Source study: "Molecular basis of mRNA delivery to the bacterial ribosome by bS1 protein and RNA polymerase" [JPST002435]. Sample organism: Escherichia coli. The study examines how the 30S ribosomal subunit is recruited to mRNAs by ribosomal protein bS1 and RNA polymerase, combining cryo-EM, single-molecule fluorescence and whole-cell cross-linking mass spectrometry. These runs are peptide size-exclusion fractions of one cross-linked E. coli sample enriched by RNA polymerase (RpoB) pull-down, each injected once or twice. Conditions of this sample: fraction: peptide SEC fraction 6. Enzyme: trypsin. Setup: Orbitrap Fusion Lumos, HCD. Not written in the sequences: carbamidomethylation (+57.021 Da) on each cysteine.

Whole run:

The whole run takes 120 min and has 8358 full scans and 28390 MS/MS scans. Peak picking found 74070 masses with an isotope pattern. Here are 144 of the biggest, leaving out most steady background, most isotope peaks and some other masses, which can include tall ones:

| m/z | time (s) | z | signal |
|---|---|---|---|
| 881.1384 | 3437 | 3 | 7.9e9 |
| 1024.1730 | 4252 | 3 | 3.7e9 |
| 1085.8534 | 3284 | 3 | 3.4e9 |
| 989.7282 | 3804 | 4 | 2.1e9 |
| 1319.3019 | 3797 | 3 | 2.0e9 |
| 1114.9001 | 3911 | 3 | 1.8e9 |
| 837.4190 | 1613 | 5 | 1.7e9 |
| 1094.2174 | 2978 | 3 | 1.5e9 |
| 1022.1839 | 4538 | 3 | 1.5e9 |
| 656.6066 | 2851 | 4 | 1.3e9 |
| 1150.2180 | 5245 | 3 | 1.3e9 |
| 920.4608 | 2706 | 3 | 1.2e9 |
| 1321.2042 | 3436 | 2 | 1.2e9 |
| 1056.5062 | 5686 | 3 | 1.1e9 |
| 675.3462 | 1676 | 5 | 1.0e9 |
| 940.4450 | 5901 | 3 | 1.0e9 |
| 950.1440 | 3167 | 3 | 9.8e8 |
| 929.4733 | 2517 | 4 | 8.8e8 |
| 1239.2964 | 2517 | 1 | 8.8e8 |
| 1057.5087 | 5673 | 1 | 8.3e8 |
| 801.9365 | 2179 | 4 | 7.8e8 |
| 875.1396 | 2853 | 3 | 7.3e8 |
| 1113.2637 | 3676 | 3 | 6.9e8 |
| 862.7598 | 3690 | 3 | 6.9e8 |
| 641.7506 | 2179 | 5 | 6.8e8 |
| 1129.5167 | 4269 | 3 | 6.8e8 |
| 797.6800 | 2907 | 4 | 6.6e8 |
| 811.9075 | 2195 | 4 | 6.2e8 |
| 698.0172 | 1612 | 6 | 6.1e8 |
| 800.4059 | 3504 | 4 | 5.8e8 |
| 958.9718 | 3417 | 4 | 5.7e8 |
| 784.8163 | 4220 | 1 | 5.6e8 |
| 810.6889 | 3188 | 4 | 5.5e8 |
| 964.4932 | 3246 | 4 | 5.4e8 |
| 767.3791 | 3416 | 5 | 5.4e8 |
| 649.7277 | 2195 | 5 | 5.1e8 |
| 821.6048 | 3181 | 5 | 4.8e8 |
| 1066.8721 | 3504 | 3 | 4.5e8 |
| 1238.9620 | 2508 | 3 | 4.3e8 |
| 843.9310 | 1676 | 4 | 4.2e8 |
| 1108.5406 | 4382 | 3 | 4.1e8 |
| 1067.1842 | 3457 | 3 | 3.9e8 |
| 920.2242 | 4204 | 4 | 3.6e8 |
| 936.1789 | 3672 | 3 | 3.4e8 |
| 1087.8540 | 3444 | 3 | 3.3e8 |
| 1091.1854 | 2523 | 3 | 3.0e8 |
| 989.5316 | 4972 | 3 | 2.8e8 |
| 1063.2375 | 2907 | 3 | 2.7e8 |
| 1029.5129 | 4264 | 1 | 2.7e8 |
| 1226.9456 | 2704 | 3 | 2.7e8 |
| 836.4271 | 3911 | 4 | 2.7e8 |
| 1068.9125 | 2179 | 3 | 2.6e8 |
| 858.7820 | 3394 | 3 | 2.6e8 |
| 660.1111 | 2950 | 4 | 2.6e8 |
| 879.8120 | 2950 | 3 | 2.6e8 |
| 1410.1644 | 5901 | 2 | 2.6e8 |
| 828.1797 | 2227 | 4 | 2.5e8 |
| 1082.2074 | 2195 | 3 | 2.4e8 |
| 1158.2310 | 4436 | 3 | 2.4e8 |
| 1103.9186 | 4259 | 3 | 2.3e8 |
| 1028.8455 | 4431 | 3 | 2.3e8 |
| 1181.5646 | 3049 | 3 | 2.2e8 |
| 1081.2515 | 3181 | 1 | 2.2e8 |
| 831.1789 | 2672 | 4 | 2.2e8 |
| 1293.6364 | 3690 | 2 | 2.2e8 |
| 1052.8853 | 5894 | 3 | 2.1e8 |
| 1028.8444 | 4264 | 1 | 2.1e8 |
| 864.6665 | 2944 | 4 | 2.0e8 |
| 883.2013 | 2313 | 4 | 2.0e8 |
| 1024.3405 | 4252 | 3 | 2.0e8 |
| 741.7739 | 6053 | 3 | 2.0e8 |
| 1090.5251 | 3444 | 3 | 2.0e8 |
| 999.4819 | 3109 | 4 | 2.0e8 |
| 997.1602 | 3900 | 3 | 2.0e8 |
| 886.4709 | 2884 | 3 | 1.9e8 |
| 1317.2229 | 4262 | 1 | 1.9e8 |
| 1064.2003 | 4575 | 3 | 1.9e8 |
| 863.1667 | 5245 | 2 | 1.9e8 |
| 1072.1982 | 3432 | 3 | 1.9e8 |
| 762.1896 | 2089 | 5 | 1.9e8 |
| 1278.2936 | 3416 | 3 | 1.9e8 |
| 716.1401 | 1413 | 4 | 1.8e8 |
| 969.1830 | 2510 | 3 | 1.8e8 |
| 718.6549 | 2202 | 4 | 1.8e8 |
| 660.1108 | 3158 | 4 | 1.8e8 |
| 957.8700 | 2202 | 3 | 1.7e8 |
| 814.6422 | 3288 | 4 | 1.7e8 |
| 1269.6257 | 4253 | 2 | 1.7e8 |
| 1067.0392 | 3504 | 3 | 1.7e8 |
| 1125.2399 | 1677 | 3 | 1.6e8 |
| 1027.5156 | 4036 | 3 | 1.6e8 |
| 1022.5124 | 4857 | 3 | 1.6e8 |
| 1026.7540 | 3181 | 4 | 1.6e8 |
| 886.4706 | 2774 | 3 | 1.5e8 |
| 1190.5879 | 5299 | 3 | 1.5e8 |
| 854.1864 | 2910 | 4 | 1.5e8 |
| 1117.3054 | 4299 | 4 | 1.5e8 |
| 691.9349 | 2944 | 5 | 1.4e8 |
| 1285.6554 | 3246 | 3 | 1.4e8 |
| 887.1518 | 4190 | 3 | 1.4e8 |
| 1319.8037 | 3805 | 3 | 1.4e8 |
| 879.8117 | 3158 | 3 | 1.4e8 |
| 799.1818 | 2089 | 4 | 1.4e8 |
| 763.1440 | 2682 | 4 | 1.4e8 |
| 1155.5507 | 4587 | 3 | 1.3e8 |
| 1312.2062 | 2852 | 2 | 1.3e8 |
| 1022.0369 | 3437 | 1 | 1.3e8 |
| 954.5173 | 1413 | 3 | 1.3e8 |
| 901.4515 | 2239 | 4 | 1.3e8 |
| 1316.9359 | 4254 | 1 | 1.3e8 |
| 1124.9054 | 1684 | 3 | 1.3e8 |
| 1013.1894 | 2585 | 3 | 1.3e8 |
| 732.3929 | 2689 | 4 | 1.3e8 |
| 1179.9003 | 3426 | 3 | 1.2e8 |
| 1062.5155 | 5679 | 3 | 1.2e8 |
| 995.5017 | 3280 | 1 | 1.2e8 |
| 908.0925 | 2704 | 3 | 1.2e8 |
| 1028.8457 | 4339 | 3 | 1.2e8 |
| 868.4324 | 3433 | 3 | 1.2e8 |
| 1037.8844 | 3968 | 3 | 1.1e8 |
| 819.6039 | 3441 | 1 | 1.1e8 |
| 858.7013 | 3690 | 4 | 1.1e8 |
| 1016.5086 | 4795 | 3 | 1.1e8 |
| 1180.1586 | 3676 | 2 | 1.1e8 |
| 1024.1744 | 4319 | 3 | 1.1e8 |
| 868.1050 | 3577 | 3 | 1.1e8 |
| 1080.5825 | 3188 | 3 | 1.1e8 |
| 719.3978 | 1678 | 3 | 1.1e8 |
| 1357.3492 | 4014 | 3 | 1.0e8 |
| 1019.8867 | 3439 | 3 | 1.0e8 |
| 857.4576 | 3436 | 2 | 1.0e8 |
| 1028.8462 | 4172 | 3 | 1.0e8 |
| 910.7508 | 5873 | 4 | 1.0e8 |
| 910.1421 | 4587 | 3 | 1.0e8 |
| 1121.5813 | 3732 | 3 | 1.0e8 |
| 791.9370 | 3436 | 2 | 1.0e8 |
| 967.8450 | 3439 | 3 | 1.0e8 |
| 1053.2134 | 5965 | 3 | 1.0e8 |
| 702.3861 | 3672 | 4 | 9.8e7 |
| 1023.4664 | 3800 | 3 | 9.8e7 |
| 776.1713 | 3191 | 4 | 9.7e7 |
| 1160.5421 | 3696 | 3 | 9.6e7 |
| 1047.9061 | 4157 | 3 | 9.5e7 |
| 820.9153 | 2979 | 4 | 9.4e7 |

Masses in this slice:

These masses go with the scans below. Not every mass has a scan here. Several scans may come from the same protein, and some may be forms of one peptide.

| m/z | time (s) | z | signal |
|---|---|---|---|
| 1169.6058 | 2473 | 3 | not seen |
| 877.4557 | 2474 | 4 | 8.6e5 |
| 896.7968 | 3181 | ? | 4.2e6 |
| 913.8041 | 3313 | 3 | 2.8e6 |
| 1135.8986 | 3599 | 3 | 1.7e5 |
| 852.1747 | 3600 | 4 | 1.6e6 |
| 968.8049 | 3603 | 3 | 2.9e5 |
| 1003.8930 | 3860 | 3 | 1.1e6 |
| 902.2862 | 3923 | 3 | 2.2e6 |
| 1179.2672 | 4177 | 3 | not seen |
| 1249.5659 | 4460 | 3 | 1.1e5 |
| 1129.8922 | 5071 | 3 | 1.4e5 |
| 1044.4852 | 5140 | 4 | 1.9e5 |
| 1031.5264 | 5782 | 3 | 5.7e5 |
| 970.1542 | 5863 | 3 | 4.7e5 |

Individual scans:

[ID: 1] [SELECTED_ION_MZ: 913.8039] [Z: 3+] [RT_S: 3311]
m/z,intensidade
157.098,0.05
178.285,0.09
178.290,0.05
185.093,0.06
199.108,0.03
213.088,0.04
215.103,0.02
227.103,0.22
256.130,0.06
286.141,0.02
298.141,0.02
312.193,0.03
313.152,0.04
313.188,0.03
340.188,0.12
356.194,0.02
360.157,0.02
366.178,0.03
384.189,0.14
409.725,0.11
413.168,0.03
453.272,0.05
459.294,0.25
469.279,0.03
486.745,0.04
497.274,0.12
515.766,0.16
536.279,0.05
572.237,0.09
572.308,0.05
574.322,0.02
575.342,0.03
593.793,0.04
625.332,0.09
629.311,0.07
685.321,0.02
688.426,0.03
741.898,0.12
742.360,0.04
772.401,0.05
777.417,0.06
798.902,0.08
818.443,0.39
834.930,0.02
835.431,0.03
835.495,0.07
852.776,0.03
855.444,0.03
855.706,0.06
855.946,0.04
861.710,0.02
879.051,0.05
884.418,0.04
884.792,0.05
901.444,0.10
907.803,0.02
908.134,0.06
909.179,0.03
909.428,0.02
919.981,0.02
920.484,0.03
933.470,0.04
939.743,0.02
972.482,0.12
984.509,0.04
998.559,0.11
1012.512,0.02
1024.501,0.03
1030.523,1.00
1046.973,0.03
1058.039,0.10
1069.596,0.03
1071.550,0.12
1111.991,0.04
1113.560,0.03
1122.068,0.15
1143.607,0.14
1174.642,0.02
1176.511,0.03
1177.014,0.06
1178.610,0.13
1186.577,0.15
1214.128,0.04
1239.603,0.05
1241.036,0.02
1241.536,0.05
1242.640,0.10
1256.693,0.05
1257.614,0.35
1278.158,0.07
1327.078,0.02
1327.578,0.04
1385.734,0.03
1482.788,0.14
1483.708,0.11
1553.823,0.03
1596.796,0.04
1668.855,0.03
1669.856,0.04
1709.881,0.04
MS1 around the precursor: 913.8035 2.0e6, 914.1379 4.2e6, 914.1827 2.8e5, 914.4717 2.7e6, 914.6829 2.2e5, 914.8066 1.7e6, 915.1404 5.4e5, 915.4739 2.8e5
Hits: {"PSAGAIQFEAVDAPEIIPDPFDPSKK": 0.45, "SPAGAIQFEAVDAPEIIPDPFDPSKK": 0.30, "anything else": 0.25}
Assigned peaks (top candidate): 157.098 [a2], 185.093 [b2], 199.108 [int. PE-CO], 213.088 [int. PD], 215.103 [int. VD], 227.103 [int. PE], 256.130 [b3], 286.141 [int. AVD], 298.141 [int. APE], 313.152 [b4], 313.188 [int. AIQ], 340.188 [int. PEI], 356.194 [a5], 360.157 [int. DPF], 366.178 [b5-H2O], 384.189 [b5], 409.725 [y7(2+)], 413.168 [int. DAPE], 453.272 [int. PEII], 459.294 [y4], 469.279 [a6], 497.274 [b6], 515.766 [y9(2+)], 572.237 [int. PDPFD], 572.308 [y10(2+)], 574.322 [y5], 625.332 [b7], 741.898 [y13(2+)], 772.401 [b8], 777.417 [y14(2+)], 818.443 [y7], 834.930 [y15(2+)], 835.431 [y15(2+) iso1], 884.418 [b9-NH3], 901.444 [b9], 907.803 [precursor-H2O(3+)], 908.134 [precursor-NH3(3+)], 919.981 [y17(2+)], 920.484 [y17(2+) iso1], 933.470 [y8], 972.482 [b10], 984.509 [y18(2+)], 1012.512 [y9-H2O], 1030.523 [y9], 1058.039 [y19(2+)], 1071.550 [b11], 1113.560 [y20-NH3(2+)], 1122.068 [y20(2+)], 1143.607 [y10], 1178.610 [y21(2+)], 1186.577 [b12], 1214.128 [y22(2+)], 1239.603 [b13-H2O], 1242.640 [y23(2+)], 1256.693 [y11], 1257.614 [b13], 1278.158 [y24(2+)], 1385.734 [y12], 1482.788 [y13], 1483.708 [b15], 1553.823 [y14], 1596.796 [b16], 1668.855 [y15], 1669.856 [y15 iso1], 1709.881 [b17]
Apparently also in the isolation window: INTDCDKTDGFVITHGTDTMEETAYFLDLTVK, charge 4, m/z 913.43; its peaks: 575.342 [y5], 688.426 [y6], 835.495 [y7], 998.559 [y8], 1069.596 [y9]

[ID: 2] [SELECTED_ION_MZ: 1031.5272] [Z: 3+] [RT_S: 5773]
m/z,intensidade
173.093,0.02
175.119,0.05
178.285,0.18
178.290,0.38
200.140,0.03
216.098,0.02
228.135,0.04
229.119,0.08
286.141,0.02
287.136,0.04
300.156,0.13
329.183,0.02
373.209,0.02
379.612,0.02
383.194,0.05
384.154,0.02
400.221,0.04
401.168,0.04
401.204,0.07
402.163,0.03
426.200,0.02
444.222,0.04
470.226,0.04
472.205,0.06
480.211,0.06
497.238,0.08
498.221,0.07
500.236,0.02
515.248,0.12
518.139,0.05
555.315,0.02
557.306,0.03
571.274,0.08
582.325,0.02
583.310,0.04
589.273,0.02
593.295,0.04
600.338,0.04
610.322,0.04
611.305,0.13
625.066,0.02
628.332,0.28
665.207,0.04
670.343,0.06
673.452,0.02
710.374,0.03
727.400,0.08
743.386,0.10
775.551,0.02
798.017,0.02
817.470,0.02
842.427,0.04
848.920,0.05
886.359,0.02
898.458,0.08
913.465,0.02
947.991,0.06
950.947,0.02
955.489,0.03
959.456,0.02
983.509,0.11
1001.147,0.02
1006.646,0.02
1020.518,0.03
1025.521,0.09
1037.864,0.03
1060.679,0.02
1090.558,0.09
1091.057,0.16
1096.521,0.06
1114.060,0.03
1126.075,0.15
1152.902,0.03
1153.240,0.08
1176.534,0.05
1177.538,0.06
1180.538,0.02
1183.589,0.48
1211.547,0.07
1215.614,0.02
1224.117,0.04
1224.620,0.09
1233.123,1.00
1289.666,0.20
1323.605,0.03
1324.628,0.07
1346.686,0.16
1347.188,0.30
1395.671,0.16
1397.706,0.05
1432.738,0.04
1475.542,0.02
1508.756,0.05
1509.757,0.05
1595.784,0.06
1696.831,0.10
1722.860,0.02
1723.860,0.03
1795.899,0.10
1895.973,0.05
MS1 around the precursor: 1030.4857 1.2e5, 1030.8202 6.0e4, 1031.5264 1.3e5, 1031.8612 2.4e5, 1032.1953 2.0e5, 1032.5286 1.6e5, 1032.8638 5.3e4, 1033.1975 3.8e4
Hits: {"LDATNIVDADVAVVTSIALDHTDWLGPDR": 0.99}
Source protein: Dihydrofolate synthase/folylpolyglutamate synthase (folC, P08192)
Assigned peaks: 173.093 [int. AT], 175.119 [y1], 200.140 [int. NI-CO], 216.098 [int. TN], 228.135 [int. NI], 229.119 [b2], 286.141 [int. VDA], 287.136 [int. ATN], 300.156 [b3], 329.183 [int. TNI], 373.209 [a4], 383.194 [b4-H2O], 400.221 [int. ATNI], 401.168 [int. VDAD], 401.204 [b4], 402.163 [int. DATN], 444.222 [y4], 497.238 [b5-H2O], 498.221 [b5-NH3], 515.248 [b5], 557.306 [y5], 600.338 [a6], 610.322 [b6-H2O], 611.305 [b6-NH3], 628.332 [b6], 710.374 [b7-NH3], 727.400 [b7], 743.386 [y6], 842.427 [b8], 848.920 [y15(2+)], 898.458 [y16(2+)], 913.465 [b9], 947.991 [y17(2+)], 955.489 [y27(3+)], 959.456 [y8], 983.509 [y18(2+)], 1025.521 [precursor-H2O(3+)], 1090.558 [y20(2+)], 1091.057 [y20(2+) iso1], 1096.521 [y9], 1126.075 [y21(2+)], 1183.589 [y22(2+)], 1211.547 [y10], 1224.117 [y23-H2O(2+)], 1224.620 [y23-NH3(2+)], 1233.123 [y23(2+)], 1289.666 [y24(2+)], 1324.628 [y11], 1346.686 [y25(2+)], 1347.188 [y25(2+) iso1], 1395.671 [y12], 1432.738 [y27(2+)], 1508.756 [y13], 1509.757 [y13 iso1], 1595.784 [y14], 1696.831 [y15], 1795.899 [y16]

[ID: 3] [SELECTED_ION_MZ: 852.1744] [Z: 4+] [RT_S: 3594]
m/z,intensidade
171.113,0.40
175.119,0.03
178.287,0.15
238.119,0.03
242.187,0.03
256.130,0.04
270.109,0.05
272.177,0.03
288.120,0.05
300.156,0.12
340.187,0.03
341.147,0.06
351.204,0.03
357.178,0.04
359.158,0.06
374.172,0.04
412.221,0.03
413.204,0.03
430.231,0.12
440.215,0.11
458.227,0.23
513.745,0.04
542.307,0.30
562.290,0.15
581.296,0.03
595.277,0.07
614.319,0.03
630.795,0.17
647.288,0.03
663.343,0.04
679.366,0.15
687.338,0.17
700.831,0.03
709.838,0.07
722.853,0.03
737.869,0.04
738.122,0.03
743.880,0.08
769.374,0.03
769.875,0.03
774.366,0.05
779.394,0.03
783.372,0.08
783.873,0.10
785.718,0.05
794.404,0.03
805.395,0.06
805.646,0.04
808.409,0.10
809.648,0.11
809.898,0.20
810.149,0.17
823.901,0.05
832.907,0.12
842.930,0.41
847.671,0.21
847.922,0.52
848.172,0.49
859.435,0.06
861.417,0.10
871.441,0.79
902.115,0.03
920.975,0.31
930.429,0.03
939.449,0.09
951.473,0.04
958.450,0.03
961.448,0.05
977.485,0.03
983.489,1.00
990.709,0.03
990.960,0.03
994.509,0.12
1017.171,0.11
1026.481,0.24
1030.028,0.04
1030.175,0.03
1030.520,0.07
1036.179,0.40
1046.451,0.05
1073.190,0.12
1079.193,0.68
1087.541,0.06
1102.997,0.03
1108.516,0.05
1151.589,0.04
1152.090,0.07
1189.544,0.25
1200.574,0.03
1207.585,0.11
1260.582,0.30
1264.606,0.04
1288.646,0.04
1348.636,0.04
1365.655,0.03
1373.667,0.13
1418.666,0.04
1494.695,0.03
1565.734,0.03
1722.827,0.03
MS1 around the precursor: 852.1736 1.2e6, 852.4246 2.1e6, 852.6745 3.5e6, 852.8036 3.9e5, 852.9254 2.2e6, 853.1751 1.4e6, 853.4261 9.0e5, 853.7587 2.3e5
Hits: {"AVEGTPFECLKDAFVGPTLIAYSMEHPGAAAR": 0.99}
Source protein: Large ribosomal subunit protein uL10 (rplJ, P0A7J5)
Assigned peaks: 171.113 [b2], 175.119 [y1], 238.119 [int. GTP-H2O], 242.187 [int. LK], 256.130 [int. GTP], 270.109 [int. EGT-H2O], 288.120 [int. EGT], 300.156 [b3], 340.187 [y7(2+)], 357.178 [b4], 374.172 [int. PFE], 430.231 [a5], 440.215 [b5-H2O], 458.227 [b5], 513.745 [y10(2+)], 542.307 [y6], 562.290 [y16(3+)], 581.296 [y17(3+)], 595.277 [y11(2+)], 614.319 [y18(3+)], 630.795 [y12(2+)], 647.288 [int. PFECL], 663.343 [y19(3+)], 679.366 [y7], 687.338 [y13(2+)], 700.831 [b13-H2O(2+)], 709.838 [b13(2+)], 743.880 [y14(2+)], 774.366 [b14-H2O(2+)], 783.372 [b14(2+)], 783.873 [b14(2+) iso1], 794.404 [y15(2+)], 808.409 [y8], 809.648 [y30(4+)], 809.898 [y30(4+) iso1], 810.149 [y30(4+) iso2], 823.901 [b15-H2O(2+)], 832.907 [b15(2+)], 842.930 [y16(2+)], 847.671 [precursor-H2O(4+)], 847.922 [precursor-NH3(4+)], 848.172 [precursor-NH3(4+) iso1], 861.417 [b16(2+)], 871.441 [y17(2+)], 902.115 [y25(3+)], 920.975 [y18(2+)], 939.449 [y9], 983.489 [y27(3+)], 994.509 [y19(2+)], 1017.171 [y28(3+)], 1026.481 [y10], 1030.028 [y20(2+)], 1030.520 [y20(2+) iso1], 1036.179 [y29(3+)], 1079.193 [y30(3+)], 1087.541 [y21(2+)], 1151.589 [y22(2+)], 1152.090 [y22(2+) iso1], 1189.544 [y11], 1260.582 [y12], 1373.667 [y13], 1418.666 [b13], 1565.734 [b14]

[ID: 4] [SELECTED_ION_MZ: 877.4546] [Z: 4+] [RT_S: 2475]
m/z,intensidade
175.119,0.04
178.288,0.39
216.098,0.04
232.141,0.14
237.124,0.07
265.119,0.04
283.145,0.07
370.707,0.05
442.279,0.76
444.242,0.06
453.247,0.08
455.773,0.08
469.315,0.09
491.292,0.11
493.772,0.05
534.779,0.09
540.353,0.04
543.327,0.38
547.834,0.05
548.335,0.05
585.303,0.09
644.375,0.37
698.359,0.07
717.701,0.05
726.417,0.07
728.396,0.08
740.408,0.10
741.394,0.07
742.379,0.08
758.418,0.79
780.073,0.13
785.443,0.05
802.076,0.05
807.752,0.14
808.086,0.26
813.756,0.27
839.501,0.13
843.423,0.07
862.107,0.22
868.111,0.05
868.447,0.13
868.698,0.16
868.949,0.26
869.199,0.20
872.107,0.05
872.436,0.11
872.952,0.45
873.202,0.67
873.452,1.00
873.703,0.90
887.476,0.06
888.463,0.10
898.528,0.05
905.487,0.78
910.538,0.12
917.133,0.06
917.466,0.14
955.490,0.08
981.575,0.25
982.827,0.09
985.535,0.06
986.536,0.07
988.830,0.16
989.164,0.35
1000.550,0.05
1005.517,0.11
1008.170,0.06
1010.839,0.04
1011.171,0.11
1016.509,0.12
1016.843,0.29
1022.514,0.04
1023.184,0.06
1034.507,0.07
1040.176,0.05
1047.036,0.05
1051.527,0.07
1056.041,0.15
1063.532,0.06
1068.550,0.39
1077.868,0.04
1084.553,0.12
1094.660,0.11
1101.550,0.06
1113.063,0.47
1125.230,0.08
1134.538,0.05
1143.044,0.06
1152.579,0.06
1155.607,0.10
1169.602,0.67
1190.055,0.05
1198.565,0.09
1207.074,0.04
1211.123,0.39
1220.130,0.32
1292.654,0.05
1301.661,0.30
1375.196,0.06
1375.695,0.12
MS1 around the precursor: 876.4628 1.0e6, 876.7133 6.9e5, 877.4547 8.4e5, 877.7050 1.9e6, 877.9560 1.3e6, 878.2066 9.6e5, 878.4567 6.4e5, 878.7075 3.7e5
Hits: {"KQLVAEGIAAIQCGAFHNTTGGLTYFNTTPLGR": 0.99}
Source protein: Argininosuccinate synthase (argG, Q8X9M0)
Assigned peaks: 175.119 [y1], 216.098 [int. NT], 232.141 [y2], 237.124 [int. TY-CO], 265.119 [int. TY], 370.707 [y7-H2O(2+)], 442.279 [y4], 444.242 [y8-H2O(2+)], 453.247 [y8(2+)], 455.773 [b9(2+)], 469.315 [b4], 491.292 [b10(2+)], 534.779 [y9(2+)], 540.353 [b5], 543.327 [y5], 547.834 [b11(2+)], 548.335 [b11(2+) iso1], 585.303 [y10(2+)], 644.375 [y6], 726.417 [b7], 740.408 [y7-H2O], 741.394 [y7-NH3], 742.379 [b22(3+)], 758.418 [y7], 780.073 [b23(3+)], 813.756 [b24(3+)], 839.501 [b8], 868.111 [b25(3+)], 868.447 [b25(3+) iso1], 872.952 [precursor-H2O(4+)], 873.202 [precursor-NH3(4+)], 873.452 [precursor-NH3(4+) iso1], 873.703 [precursor-NH3(4+) iso2], 887.476 [y8-H2O], 888.463 [y8-NH3], 905.487 [y8], 910.538 [b9], 917.133 [b26(3+)], 917.466 [b26(3+) iso1], 981.575 [b10], 988.830 [b28(3+)], 989.164 [b28(3+) iso1], 1005.517 [b19(2+)], 1022.514 [b29(3+)], 1047.036 [b20-H2O(2+)], 1051.527 [y9-NH3], 1056.041 [b20(2+)], 1068.550 [y9], 1084.553 [b21(2+)], 1094.660 [b11], 1113.063 [b22(2+)], 1134.538 [y21-NH3(2+)], 1143.044 [y21(2+)], 1152.579 [y10-NH3], 1169.602 [y10], 1198.565 [y22-NH3(2+)], 1207.074 [y22(2+)], 1211.123 [b24-H2O(2+)], 1220.130 [b24(2+)], 1292.654 [b25-H2O(2+)], 1301.661 [b25(2+)], 1375.196 [b26(2+)], 1375.695 [b26(2+) iso1]

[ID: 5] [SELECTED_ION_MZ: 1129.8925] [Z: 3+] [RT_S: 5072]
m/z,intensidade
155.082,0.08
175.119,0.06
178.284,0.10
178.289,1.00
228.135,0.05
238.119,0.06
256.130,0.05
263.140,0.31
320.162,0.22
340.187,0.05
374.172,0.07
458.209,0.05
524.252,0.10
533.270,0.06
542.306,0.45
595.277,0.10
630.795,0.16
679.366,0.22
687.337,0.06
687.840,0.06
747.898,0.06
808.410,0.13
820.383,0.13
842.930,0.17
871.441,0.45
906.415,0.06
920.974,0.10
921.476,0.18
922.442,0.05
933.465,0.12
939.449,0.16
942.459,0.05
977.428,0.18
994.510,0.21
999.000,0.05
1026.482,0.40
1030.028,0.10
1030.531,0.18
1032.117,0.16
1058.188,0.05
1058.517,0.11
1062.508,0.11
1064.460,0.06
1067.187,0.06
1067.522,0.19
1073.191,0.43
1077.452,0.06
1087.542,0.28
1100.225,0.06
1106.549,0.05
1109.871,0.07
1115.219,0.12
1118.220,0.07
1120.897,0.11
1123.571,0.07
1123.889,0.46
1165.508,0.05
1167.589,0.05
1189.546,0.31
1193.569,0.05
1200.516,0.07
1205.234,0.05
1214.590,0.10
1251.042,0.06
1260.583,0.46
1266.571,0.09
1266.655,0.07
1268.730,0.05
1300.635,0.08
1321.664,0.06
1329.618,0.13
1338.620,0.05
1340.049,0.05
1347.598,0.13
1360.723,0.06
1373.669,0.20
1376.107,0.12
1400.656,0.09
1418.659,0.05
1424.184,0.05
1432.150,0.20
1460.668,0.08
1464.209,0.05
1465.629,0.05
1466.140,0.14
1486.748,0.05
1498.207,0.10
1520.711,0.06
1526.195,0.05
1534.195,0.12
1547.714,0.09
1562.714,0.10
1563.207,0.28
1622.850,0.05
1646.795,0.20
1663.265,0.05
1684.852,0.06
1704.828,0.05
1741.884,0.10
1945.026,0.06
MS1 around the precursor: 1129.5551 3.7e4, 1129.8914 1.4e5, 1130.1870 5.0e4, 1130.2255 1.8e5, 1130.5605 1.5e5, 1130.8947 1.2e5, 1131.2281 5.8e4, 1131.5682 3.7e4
Hits: {"AVEGTPFE(-18.01)CLKDAFVGPTLIAYSMEHPGAAAR": 0.30, "AVEGT(-18.01)PFECLKDAFVGPTLIAYSMEHPGAAAR": 0.30, "AVE(-18.01)GTPFECLKDAFVGPTLIAYSMEHPGAAAR": 0.25, "anything else": 0.15}
Source protein: Large ribosomal subunit protein uL10 (rplJ, P0A7J5)
Assigned peaks (top candidate): 155.082 [int. GP], 175.119 [y1], 238.119 [int. GTP-H2O], 256.130 [int. GTP], 340.187 [y7(2+)], 542.306 [y6], 595.277 [y11(2+)], 630.795 [y12(2+)], 679.366 [y7], 687.337 [y13(2+)], 687.840 [y13(2+) iso1], 808.410 [y8], 842.930 [y16(2+)], 871.441 [y17(2+)], 920.974 [y18(2+)], 921.476 [y18(2+) iso1], 939.449 [y9], 942.459 [b18-H2O(2+)], 994.510 [y19(2+)], 999.000 [b19-H2O(2+)], 1026.482 [y10], 1030.028 [y20(2+)], 1030.531 [y20(2+) iso1], 1073.191 [y30(3+)], 1087.542 [y21(2+)], 1123.889 [precursor-H2O(3+)], 1189.546 [y11], 1214.590 [b11], 1260.583 [y12], 1329.618 [b12], 1373.669 [y13], 1400.656 [b13], 1486.748 [y14], 1547.714 [b14], 1646.795 [b15], 1684.852 [y16], 1741.884 [y17]

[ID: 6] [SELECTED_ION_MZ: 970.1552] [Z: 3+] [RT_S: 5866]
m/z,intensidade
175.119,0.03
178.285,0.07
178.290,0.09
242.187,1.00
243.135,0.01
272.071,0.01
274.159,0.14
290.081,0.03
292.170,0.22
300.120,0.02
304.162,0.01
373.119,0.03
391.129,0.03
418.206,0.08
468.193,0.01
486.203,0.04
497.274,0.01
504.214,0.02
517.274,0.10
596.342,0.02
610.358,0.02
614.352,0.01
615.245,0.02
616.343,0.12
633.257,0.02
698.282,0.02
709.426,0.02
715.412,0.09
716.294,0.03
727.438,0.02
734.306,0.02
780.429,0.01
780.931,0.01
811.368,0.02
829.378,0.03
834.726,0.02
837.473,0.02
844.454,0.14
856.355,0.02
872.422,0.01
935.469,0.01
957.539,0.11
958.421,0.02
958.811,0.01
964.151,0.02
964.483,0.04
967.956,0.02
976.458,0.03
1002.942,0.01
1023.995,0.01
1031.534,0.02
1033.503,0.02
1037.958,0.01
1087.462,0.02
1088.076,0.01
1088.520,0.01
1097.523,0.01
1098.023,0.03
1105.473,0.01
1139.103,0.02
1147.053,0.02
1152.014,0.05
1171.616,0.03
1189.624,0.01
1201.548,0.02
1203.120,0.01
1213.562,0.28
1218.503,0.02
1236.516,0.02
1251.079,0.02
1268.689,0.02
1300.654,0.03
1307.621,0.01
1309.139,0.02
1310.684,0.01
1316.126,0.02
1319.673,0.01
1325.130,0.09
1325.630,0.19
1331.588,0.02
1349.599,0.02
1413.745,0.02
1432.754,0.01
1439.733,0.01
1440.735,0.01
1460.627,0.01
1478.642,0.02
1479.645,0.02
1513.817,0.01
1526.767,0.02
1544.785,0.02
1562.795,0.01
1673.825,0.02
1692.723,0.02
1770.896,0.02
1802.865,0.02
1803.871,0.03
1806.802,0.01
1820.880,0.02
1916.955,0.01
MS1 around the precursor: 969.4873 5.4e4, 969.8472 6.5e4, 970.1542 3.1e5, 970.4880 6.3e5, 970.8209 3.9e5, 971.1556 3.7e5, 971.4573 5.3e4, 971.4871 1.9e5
Hits: not identified

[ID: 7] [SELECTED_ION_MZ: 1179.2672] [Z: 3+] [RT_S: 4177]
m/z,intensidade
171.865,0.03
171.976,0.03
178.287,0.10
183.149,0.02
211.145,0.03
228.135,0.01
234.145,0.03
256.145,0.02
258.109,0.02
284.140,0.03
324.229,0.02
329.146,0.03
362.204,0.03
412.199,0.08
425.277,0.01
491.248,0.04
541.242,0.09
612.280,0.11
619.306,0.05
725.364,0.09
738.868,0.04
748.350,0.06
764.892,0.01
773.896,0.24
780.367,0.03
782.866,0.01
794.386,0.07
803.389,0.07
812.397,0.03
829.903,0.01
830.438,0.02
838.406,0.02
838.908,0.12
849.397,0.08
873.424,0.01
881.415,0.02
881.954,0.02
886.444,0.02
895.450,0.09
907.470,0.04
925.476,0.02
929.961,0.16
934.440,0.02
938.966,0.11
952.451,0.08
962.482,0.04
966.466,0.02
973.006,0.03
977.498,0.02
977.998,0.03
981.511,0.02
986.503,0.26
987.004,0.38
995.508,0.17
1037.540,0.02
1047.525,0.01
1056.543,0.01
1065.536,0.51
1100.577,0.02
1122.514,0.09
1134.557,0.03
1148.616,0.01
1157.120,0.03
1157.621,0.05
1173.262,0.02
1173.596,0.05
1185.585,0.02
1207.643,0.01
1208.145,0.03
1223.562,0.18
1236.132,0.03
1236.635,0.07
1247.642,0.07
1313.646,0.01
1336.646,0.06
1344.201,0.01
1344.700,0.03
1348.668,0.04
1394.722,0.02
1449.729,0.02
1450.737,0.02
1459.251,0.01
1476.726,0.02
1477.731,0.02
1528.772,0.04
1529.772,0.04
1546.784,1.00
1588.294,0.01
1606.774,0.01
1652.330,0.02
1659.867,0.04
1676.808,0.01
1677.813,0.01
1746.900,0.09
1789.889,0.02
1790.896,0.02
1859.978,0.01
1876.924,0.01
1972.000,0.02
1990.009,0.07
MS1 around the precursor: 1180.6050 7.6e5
Hits: {"VQESAHQTALPWQEALSIPLLTCLTEQEQSK": 0.99}
Source protein: Mlc titration factor A (mtfA, Q8X8V8)
Assigned peaks: 183.149 [int. LP-CO], 211.145 [int. LP], 228.135 [b2], 234.145 [y2], 256.145 [int. PW-CO], 258.109 [int. QE], 284.140 [int. PW], 324.229 [int. IPL], 329.146 [int. QEA], 362.204 [y3], 412.199 [int. PWQ], 425.277 [int. PLLT], 491.248 [y4], 541.242 [int. PWQE], 612.280 [y10(2+)], 619.306 [y5], 725.364 [y12(2+)], 738.868 [b13(2+)], 748.350 [y6], 764.892 [y13-H2O(2+)], 773.896 [y13(2+)], 780.367 [b7], 794.386 [b14-H2O(2+)], 803.389 [b14(2+)], 829.903 [b15-H2O(2+)], 830.438 [y14(2+)], 838.908 [b15(2+)], 849.397 [y7], 881.415 [b8], 886.444 [b16-H2O(2+)], 895.450 [b16(2+)], 929.961 [b17-H2O(2+)], 934.440 [b9-H2O], 938.966 [b17(2+)], 952.451 [b9], 962.482 [y8], 986.503 [b18-H2O(2+)], 987.004 [b18-NH3(2+)], 995.508 [b18(2+)], 1037.540 [a10], 1047.525 [b10-H2O], 1065.536 [b10], 1100.577 [b20(2+)], 1122.514 [y9], 1148.616 [b21-NH3(2+)], 1157.120 [b21(2+)], 1157.621 [b21(2+) iso1], 1173.262 [precursor-H2O(3+)], 1173.596 [precursor-NH3(3+)], 1207.643 [b22(2+)], 1208.145 [b22(2+) iso1], 1223.562 [y10], 1236.132 [y21(2+)], 1236.635 [y21(2+) iso1], 1336.646 [y11], 1344.201 [b24(2+)], 1344.700 [b24(2+) iso1], 1348.668 [b12], 1394.722 [b25(2+)], 1449.729 [y12], 1450.737 [b26-NH3(2+)], 1459.251 [b26(2+)], 1476.726 [b13], 1477.731 [b13 iso1], 1528.772 [y13-H2O], 1529.772 [y13-H2O iso1], 1546.784 [y13], 1659.867 [y14], 1676.808 [b15], 1677.813 [b15 iso1], 1746.900 [y15], 1789.889 [b16], 1790.896 [b16 iso1], 1859.978 [y16], 1876.924 [b17], 1972.000 [b18-H2O], 1990.009 [b18]

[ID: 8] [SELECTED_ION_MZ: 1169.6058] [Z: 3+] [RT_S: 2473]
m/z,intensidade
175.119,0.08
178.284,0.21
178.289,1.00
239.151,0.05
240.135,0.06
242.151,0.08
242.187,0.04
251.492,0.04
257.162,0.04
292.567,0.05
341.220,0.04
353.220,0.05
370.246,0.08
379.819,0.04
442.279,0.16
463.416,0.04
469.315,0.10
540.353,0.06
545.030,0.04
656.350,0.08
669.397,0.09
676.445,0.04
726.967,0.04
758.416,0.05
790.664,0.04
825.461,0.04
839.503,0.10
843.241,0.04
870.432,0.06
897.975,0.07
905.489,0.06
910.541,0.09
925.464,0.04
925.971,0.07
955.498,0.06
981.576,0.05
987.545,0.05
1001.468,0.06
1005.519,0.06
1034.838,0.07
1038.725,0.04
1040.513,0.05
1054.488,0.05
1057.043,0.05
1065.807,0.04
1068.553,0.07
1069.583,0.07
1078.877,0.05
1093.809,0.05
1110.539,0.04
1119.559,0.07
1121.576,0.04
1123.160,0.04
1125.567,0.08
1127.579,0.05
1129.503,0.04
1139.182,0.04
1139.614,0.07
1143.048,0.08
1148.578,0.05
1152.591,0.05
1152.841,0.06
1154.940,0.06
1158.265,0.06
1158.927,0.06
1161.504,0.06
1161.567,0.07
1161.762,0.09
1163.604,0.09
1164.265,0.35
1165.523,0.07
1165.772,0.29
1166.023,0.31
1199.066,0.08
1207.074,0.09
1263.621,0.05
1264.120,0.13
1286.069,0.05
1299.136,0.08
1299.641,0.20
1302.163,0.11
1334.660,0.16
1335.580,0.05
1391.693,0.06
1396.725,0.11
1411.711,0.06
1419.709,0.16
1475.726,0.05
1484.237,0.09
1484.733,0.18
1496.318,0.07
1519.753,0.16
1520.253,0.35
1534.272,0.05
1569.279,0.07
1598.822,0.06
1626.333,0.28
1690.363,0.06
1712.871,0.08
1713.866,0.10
The same neutral mass as scan 4, at another charge and at about the same time. Recurring here: scan 4's b19(2+), y1, y4, y7, y8, y9, y21(2+) and y22(2+).
Hits: {"KQLVAEGIAAIQCGAFHNTTGGLTYFNTTPLGR": 0.99}
Source protein: Argininosuccinate synthase (argG, Q8X9M0)
Assigned peaks: 175.119 [y1], 239.151 [b2-H2O], 240.135 [b2-NH3], 242.151 [int. GIA], 257.162 [b2], 341.220 [int. QLV], 353.220 [b3-NH3], 370.246 [b3], 442.279 [y4], 469.315 [b4], 540.353 [b5], 669.397 [b6], 758.416 [y7], 839.503 [b8], 897.975 [b17(2+)], 905.489 [y8], 910.541 [b9], 925.464 [y17(2+)], 925.971 [y17(2+) iso1], 981.576 [b10], 1005.519 [b19(2+)], 1068.553 [y9], 1143.048 [y21(2+)], 1163.604 [precursor-H2O(3+)], 1207.074 [y22(2+)], 1263.621 [y23(2+)], 1264.120 [y23(2+) iso1], 1299.136 [y24(2+)], 1299.641 [y24(2+) iso1], 1334.660 [y25(2+)], 1396.725 [y13], 1419.709 [y27(2+)], 1475.726 [y28-NH3(2+)], 1484.237 [y28(2+)], 1484.733 [y28(2+) iso1], 1519.753 [y29(2+)], 1520.253 [y29(2+) iso1], 1569.279 [y30(2+)], 1598.822 [y15], 1712.871 [y16], 1713.866 [y16 iso1]

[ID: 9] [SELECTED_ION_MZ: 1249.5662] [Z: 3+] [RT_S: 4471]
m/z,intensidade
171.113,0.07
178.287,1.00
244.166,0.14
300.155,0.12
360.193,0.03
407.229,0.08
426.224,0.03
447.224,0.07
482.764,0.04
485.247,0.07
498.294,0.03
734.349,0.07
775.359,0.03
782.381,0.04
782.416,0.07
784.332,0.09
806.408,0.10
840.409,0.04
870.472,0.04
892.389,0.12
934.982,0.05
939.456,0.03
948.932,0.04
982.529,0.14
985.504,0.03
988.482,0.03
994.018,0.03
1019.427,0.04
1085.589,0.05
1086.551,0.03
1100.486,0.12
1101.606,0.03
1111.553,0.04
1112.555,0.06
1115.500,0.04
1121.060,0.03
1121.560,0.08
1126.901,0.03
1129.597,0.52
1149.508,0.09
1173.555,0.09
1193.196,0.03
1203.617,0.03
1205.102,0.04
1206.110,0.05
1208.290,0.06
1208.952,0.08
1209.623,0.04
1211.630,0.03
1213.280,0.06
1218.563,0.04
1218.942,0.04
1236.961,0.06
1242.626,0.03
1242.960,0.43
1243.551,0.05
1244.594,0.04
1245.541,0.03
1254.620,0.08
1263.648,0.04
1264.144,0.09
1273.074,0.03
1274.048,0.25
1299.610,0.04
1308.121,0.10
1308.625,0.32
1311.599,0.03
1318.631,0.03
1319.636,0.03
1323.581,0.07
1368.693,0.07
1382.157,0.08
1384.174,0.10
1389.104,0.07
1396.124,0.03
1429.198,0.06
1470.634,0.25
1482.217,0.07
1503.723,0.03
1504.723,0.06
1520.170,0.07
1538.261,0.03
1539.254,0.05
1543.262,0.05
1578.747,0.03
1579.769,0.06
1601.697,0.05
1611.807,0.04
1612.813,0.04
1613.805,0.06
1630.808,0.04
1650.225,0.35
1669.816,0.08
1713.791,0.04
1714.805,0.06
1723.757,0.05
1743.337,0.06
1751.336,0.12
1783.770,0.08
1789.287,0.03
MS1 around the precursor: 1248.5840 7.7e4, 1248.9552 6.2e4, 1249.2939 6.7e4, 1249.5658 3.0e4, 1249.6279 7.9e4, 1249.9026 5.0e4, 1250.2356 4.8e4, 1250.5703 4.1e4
Hits: {"GLEFPYVYMVGMEEGFLPHQSSIDEDNIDEER at M+1": 0.90}
Source protein: ATP-dependent DNA helicase Rep (rep, P09980)
Assigned peaks: 171.113 [b2], 300.155 [b3], 360.193 [int. PYV], 447.224 [b4], 775.359 [y6], 806.408 [b7], 892.389 [y15(2+)], 948.932 [y16(2+)], 1019.427 [y8], 1115.500 [y19(2+)], 1149.508 [y29(3+)], 1243.551 [precursor-NH3(3+)], 1245.541 [y21(2+)], 1274.048 [y22(2+)], 1323.581 [y23(2+)], 1389.104 [y24(2+)], 1470.634 [y25(2+)], 1520.170 [y26(2+)], 1601.697 [y27(2+)], 1650.225 [y28(2+)], 1723.757 [y29(2+)], 1783.770 [y15]

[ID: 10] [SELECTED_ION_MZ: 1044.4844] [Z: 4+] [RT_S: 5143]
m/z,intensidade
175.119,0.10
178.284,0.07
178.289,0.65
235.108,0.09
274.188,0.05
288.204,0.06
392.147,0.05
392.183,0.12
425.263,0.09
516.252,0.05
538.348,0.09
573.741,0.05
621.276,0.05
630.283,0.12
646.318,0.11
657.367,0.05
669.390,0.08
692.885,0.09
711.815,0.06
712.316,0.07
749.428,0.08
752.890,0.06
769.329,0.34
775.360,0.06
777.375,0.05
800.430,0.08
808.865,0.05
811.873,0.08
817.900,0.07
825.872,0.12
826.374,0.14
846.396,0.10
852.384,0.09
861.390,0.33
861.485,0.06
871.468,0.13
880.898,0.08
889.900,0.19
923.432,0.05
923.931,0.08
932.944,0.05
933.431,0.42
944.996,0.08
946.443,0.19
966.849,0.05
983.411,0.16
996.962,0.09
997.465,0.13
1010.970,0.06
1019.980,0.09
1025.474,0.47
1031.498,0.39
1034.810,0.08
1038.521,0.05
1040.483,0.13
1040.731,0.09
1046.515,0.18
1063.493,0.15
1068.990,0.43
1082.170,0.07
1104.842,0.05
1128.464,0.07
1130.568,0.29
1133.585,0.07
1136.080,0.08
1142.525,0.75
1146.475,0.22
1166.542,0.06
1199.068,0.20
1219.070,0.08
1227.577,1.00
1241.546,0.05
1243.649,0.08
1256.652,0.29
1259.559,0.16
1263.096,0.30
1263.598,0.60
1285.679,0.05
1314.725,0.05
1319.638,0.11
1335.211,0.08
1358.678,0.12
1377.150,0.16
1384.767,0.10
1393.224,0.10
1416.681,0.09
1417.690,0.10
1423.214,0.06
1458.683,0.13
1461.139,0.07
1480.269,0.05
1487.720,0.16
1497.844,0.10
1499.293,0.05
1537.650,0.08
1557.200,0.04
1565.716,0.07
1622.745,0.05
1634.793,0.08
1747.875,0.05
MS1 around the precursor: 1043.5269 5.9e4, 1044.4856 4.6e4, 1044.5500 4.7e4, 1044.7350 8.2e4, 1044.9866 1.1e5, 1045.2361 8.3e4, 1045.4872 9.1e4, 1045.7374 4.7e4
Hits: {"EGTPHVMCAYLYDLAGLFSGFYEHCPILSAENEEVR": 0.99}
Source protein: Arginine--tRNA ligase (argS, Q8XCH2)
Assigned peaks: 175.119 [y1], 235.108 [int. AY], 274.188 [y2], 392.183 [int. LYD], 573.741 [b10(2+)], 621.276 [b11-H2O(2+)], 630.283 [b11(2+)], 646.318 [y5], 711.815 [b12(2+)], 712.316 [b12(2+) iso1], 769.329 [b13(2+)], 775.360 [y6], 777.375 [y13(2+)], 825.872 [b14(2+)], 826.374 [b14(2+) iso1], 846.396 [y7], 852.384 [b15-H2O(2+)], 861.390 [b15(2+)], 880.898 [b16-H2O(2+)], 889.900 [b16(2+)], 923.432 [y15(2+)], 923.931 [y15(2+) iso1], 933.431 [y8], 946.443 [b17(2+)], 983.411 [b9], 996.962 [y16(2+)], 997.465 [y16(2+) iso1], 1010.970 [b18-H2O(2+)], 1019.980 [b18(2+)], 1025.474 [y17(2+)], 1046.515 [y9], 1063.493 [b19(2+)], 1068.990 [y18(2+)], 1128.464 [b10-H2O], 1142.525 [y19(2+)], 1146.475 [b10], 1199.068 [y20(2+)], 1219.070 [y21-NH3(2+)], 1227.577 [y21(2+)], 1241.546 [b11-H2O], 1256.652 [y11], 1259.559 [b11], 1263.096 [y22(2+)], 1263.598 [y22(2+) iso1], 1319.638 [y23(2+)], 1377.150 [y24(2+)], 1416.681 [y12], 1417.690 [y12 iso1], 1458.683 [y25(2+)], 1537.650 [b13]

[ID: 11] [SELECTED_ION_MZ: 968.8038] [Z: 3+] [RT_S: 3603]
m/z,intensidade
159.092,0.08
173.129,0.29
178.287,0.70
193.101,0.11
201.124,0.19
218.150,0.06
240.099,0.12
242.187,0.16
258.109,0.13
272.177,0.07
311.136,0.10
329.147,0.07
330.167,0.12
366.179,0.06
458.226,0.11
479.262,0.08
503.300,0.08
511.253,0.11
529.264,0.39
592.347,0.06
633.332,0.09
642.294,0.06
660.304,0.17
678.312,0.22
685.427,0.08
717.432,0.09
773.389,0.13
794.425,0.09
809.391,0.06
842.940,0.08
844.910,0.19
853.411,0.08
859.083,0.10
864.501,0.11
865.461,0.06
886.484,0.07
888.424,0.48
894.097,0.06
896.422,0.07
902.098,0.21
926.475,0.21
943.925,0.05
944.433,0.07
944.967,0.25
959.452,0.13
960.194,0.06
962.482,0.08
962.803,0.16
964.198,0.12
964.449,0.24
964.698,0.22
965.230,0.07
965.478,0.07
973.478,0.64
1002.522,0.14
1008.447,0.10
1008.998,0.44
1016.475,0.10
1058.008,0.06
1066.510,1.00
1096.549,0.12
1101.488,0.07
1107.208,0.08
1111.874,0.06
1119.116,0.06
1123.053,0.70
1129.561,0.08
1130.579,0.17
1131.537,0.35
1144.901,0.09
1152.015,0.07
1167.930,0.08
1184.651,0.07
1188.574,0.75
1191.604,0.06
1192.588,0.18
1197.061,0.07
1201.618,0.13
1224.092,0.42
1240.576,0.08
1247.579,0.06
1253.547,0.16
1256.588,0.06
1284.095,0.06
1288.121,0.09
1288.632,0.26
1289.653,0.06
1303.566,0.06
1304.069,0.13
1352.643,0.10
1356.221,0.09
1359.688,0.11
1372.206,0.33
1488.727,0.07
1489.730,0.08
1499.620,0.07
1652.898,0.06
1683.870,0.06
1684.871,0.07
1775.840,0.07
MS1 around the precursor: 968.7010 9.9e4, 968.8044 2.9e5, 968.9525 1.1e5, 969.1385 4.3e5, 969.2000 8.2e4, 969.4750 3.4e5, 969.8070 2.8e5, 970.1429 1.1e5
Hits: {"SIEQAMLDAGLSAEEASAGAHAAMINFAK": 0.99}
Source protein: 5-amino-6-(5-phospho-D-ribitylamino)uracil phosphatase YigB (yigB, P0ADP0)
Assigned peaks: 173.129 [a2], 201.124 [b2], 218.150 [y2], 240.099 [int. EQ-H2O], 258.109 [int. EQ], 311.136 [int. EQA-H2O], 329.147 [int. EQA], 330.167 [b3], 458.226 [b4], 479.262 [y4], 511.253 [b5-H2O], 529.264 [b5], 592.347 [y5], 642.294 [b6-H2O], 660.304 [b6], 773.389 [b7], 794.425 [y7], 809.391 [y16(2+)], 844.910 [y17(2+)], 859.083 [y26(3+)], 865.461 [y8], 888.424 [b8], 902.098 [y27(3+)], 944.967 [y19(2+)], 959.452 [b9], 962.803 [precursor-H2O(3+)], 973.478 [y20(2+)], 1002.522 [y9], 1008.998 [y21(2+)], 1016.475 [b10], 1066.510 [y22(2+)], 1123.053 [y23(2+)], 1129.561 [b11], 1130.579 [y11], 1188.574 [y24(2+)], 1201.618 [y12], 1224.092 [y25(2+)], 1288.121 [y26(2+)], 1288.632 [y26(2+) iso1], 1352.643 [y27(2+)], 1359.688 [y14], 1488.727 [y15], 1489.730 [y15 iso1], 1775.840 [y18]

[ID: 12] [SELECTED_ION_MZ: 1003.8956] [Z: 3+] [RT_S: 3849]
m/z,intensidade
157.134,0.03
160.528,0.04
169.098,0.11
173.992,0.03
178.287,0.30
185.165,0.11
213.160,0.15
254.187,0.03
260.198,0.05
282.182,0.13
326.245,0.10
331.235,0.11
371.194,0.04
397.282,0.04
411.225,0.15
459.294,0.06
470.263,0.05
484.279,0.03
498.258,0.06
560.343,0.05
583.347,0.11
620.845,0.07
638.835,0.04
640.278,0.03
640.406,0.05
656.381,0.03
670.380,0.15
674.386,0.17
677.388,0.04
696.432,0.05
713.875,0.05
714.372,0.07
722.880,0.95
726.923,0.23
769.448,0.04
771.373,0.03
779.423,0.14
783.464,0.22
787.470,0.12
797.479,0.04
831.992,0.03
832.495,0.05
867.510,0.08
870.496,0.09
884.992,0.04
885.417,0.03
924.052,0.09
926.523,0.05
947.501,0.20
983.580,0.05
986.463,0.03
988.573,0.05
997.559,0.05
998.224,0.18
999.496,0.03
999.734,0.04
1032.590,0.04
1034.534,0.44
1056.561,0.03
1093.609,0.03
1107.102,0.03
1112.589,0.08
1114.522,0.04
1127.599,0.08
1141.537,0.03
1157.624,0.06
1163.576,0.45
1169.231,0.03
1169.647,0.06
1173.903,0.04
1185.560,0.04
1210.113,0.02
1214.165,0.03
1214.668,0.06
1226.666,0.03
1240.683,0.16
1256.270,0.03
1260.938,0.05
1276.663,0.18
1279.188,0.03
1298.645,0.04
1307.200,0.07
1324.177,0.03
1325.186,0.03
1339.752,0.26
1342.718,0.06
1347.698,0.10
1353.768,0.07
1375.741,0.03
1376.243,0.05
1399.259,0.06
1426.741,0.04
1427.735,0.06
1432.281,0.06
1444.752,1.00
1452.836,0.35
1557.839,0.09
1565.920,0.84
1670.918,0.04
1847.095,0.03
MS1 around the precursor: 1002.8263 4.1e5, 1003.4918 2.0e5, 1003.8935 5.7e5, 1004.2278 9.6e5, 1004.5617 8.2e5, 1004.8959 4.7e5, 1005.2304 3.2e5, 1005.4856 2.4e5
Hits: {"IVIAGEITEADKVLLPAIESCINTQALK": 0.99}
Source protein: N-acetylglucosamine repressor (nagC, P0AF22)
Assigned peaks: 169.098 [int. PA], 185.165 [a2], 213.160 [b2], 260.198 [y2], 282.182 [int. LPA], 326.245 [b3], 331.235 [y3], 371.194 [int. IAGE], 397.282 [b4], 411.225 [int. PAIE], 459.294 [y4], 498.258 [int. PAIES], 560.343 [y5], 583.347 [b6], 620.845 [b12(2+)], 638.835 [y11(2+)], 656.381 [y6-H2O], 670.380 [b13(2+)], 674.386 [y6], 696.432 [b7], 713.875 [y13-H2O(2+)], 714.372 [y13-NH3(2+)], 722.880 [y13(2+)], 726.923 [b14(2+)], 779.423 [y14(2+)], 783.464 [b15(2+)], 787.470 [y7], 797.479 [b8], 831.992 [b16(2+)], 832.495 [b16(2+) iso1], 867.510 [b17(2+)], 924.052 [b18(2+)], 926.523 [b9], 947.501 [y8], 988.573 [b19(2+)], 997.559 [b10], 998.224 [precursor-NH3(3+)], 1034.534 [y9], 1107.102 [y20(2+)], 1112.589 [b11], 1157.624 [y21(2+)], 1163.576 [y10], 1214.165 [y22(2+)], 1214.668 [y22(2+) iso1], 1240.683 [b12], 1276.663 [y11], 1307.200 [y24(2+)], 1339.752 [b13], 1342.718 [y25(2+)], 1347.698 [y12], 1375.741 [b26(2+)], 1376.243 [b26(2+) iso1], 1399.259 [y26(2+)], 1426.741 [y13-H2O], 1427.735 [y13-NH3], 1432.281 [b27(2+)], 1444.752 [y13], 1452.836 [b14], 1557.839 [y14], 1565.920 [b15], 1670.918 [y15], 1847.095 [b18]

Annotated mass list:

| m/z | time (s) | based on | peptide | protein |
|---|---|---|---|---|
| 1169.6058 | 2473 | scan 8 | KQLVAEGIAAIQCGAFHNTTGGLTYFNTTPLGR | argG |
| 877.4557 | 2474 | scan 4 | KQLVAEGIAAIQCGAFHNTTGGLTYFNTTPLGR | argG |
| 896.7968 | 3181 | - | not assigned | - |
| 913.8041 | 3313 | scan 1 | PSAGAIQFEAVDAPEIIPDPFDPSKK (only a guess) | - |
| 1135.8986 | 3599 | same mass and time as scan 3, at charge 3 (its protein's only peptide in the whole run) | AVEGTPFECLKDAFVGPTLIAYSMEHPGAAAR | rplJ (rests on one peptide) |
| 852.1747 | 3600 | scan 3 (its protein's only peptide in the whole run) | AVEGTPFECLKDAFVGPTLIAYSMEHPGAAAR | rplJ (rests on one peptide) |
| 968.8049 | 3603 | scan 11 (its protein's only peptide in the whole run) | SIEQAMLDAGLSAEEASAGAHAAMINFAK | yigB (rests on one peptide) |
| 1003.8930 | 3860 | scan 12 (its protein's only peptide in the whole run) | IVIAGEITEADKVLLPAIESCINTQALK | nagC (rests on one peptide) |
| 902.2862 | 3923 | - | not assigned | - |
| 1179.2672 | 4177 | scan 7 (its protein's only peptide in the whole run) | VQESAHQTALPWQEALSIPLLTCLTEQEQSK | mtfA (rests on one peptide) |
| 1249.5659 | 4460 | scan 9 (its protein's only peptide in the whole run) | GLEFPYVYMVGMEEGFLPHQSSIDEDNIDEER at M+1 | rep (rests on one peptide) |
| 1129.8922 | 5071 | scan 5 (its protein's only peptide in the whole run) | AVEGTPFE(-18.01)CLKDAFVGPTLIAYSMEHPGAAAR (site uncertain) | rplJ (rests on one peptide) |
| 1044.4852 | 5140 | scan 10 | EGTPHVMCAYLYDLAGLFSGFYEHCPILSAENEEVR | argS |
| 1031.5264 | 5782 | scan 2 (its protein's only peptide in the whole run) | LDATNIVDADVAVVTSIALDHTDWLGPDR | folC (rests on one peptide) |
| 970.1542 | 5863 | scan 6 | not assigned | - |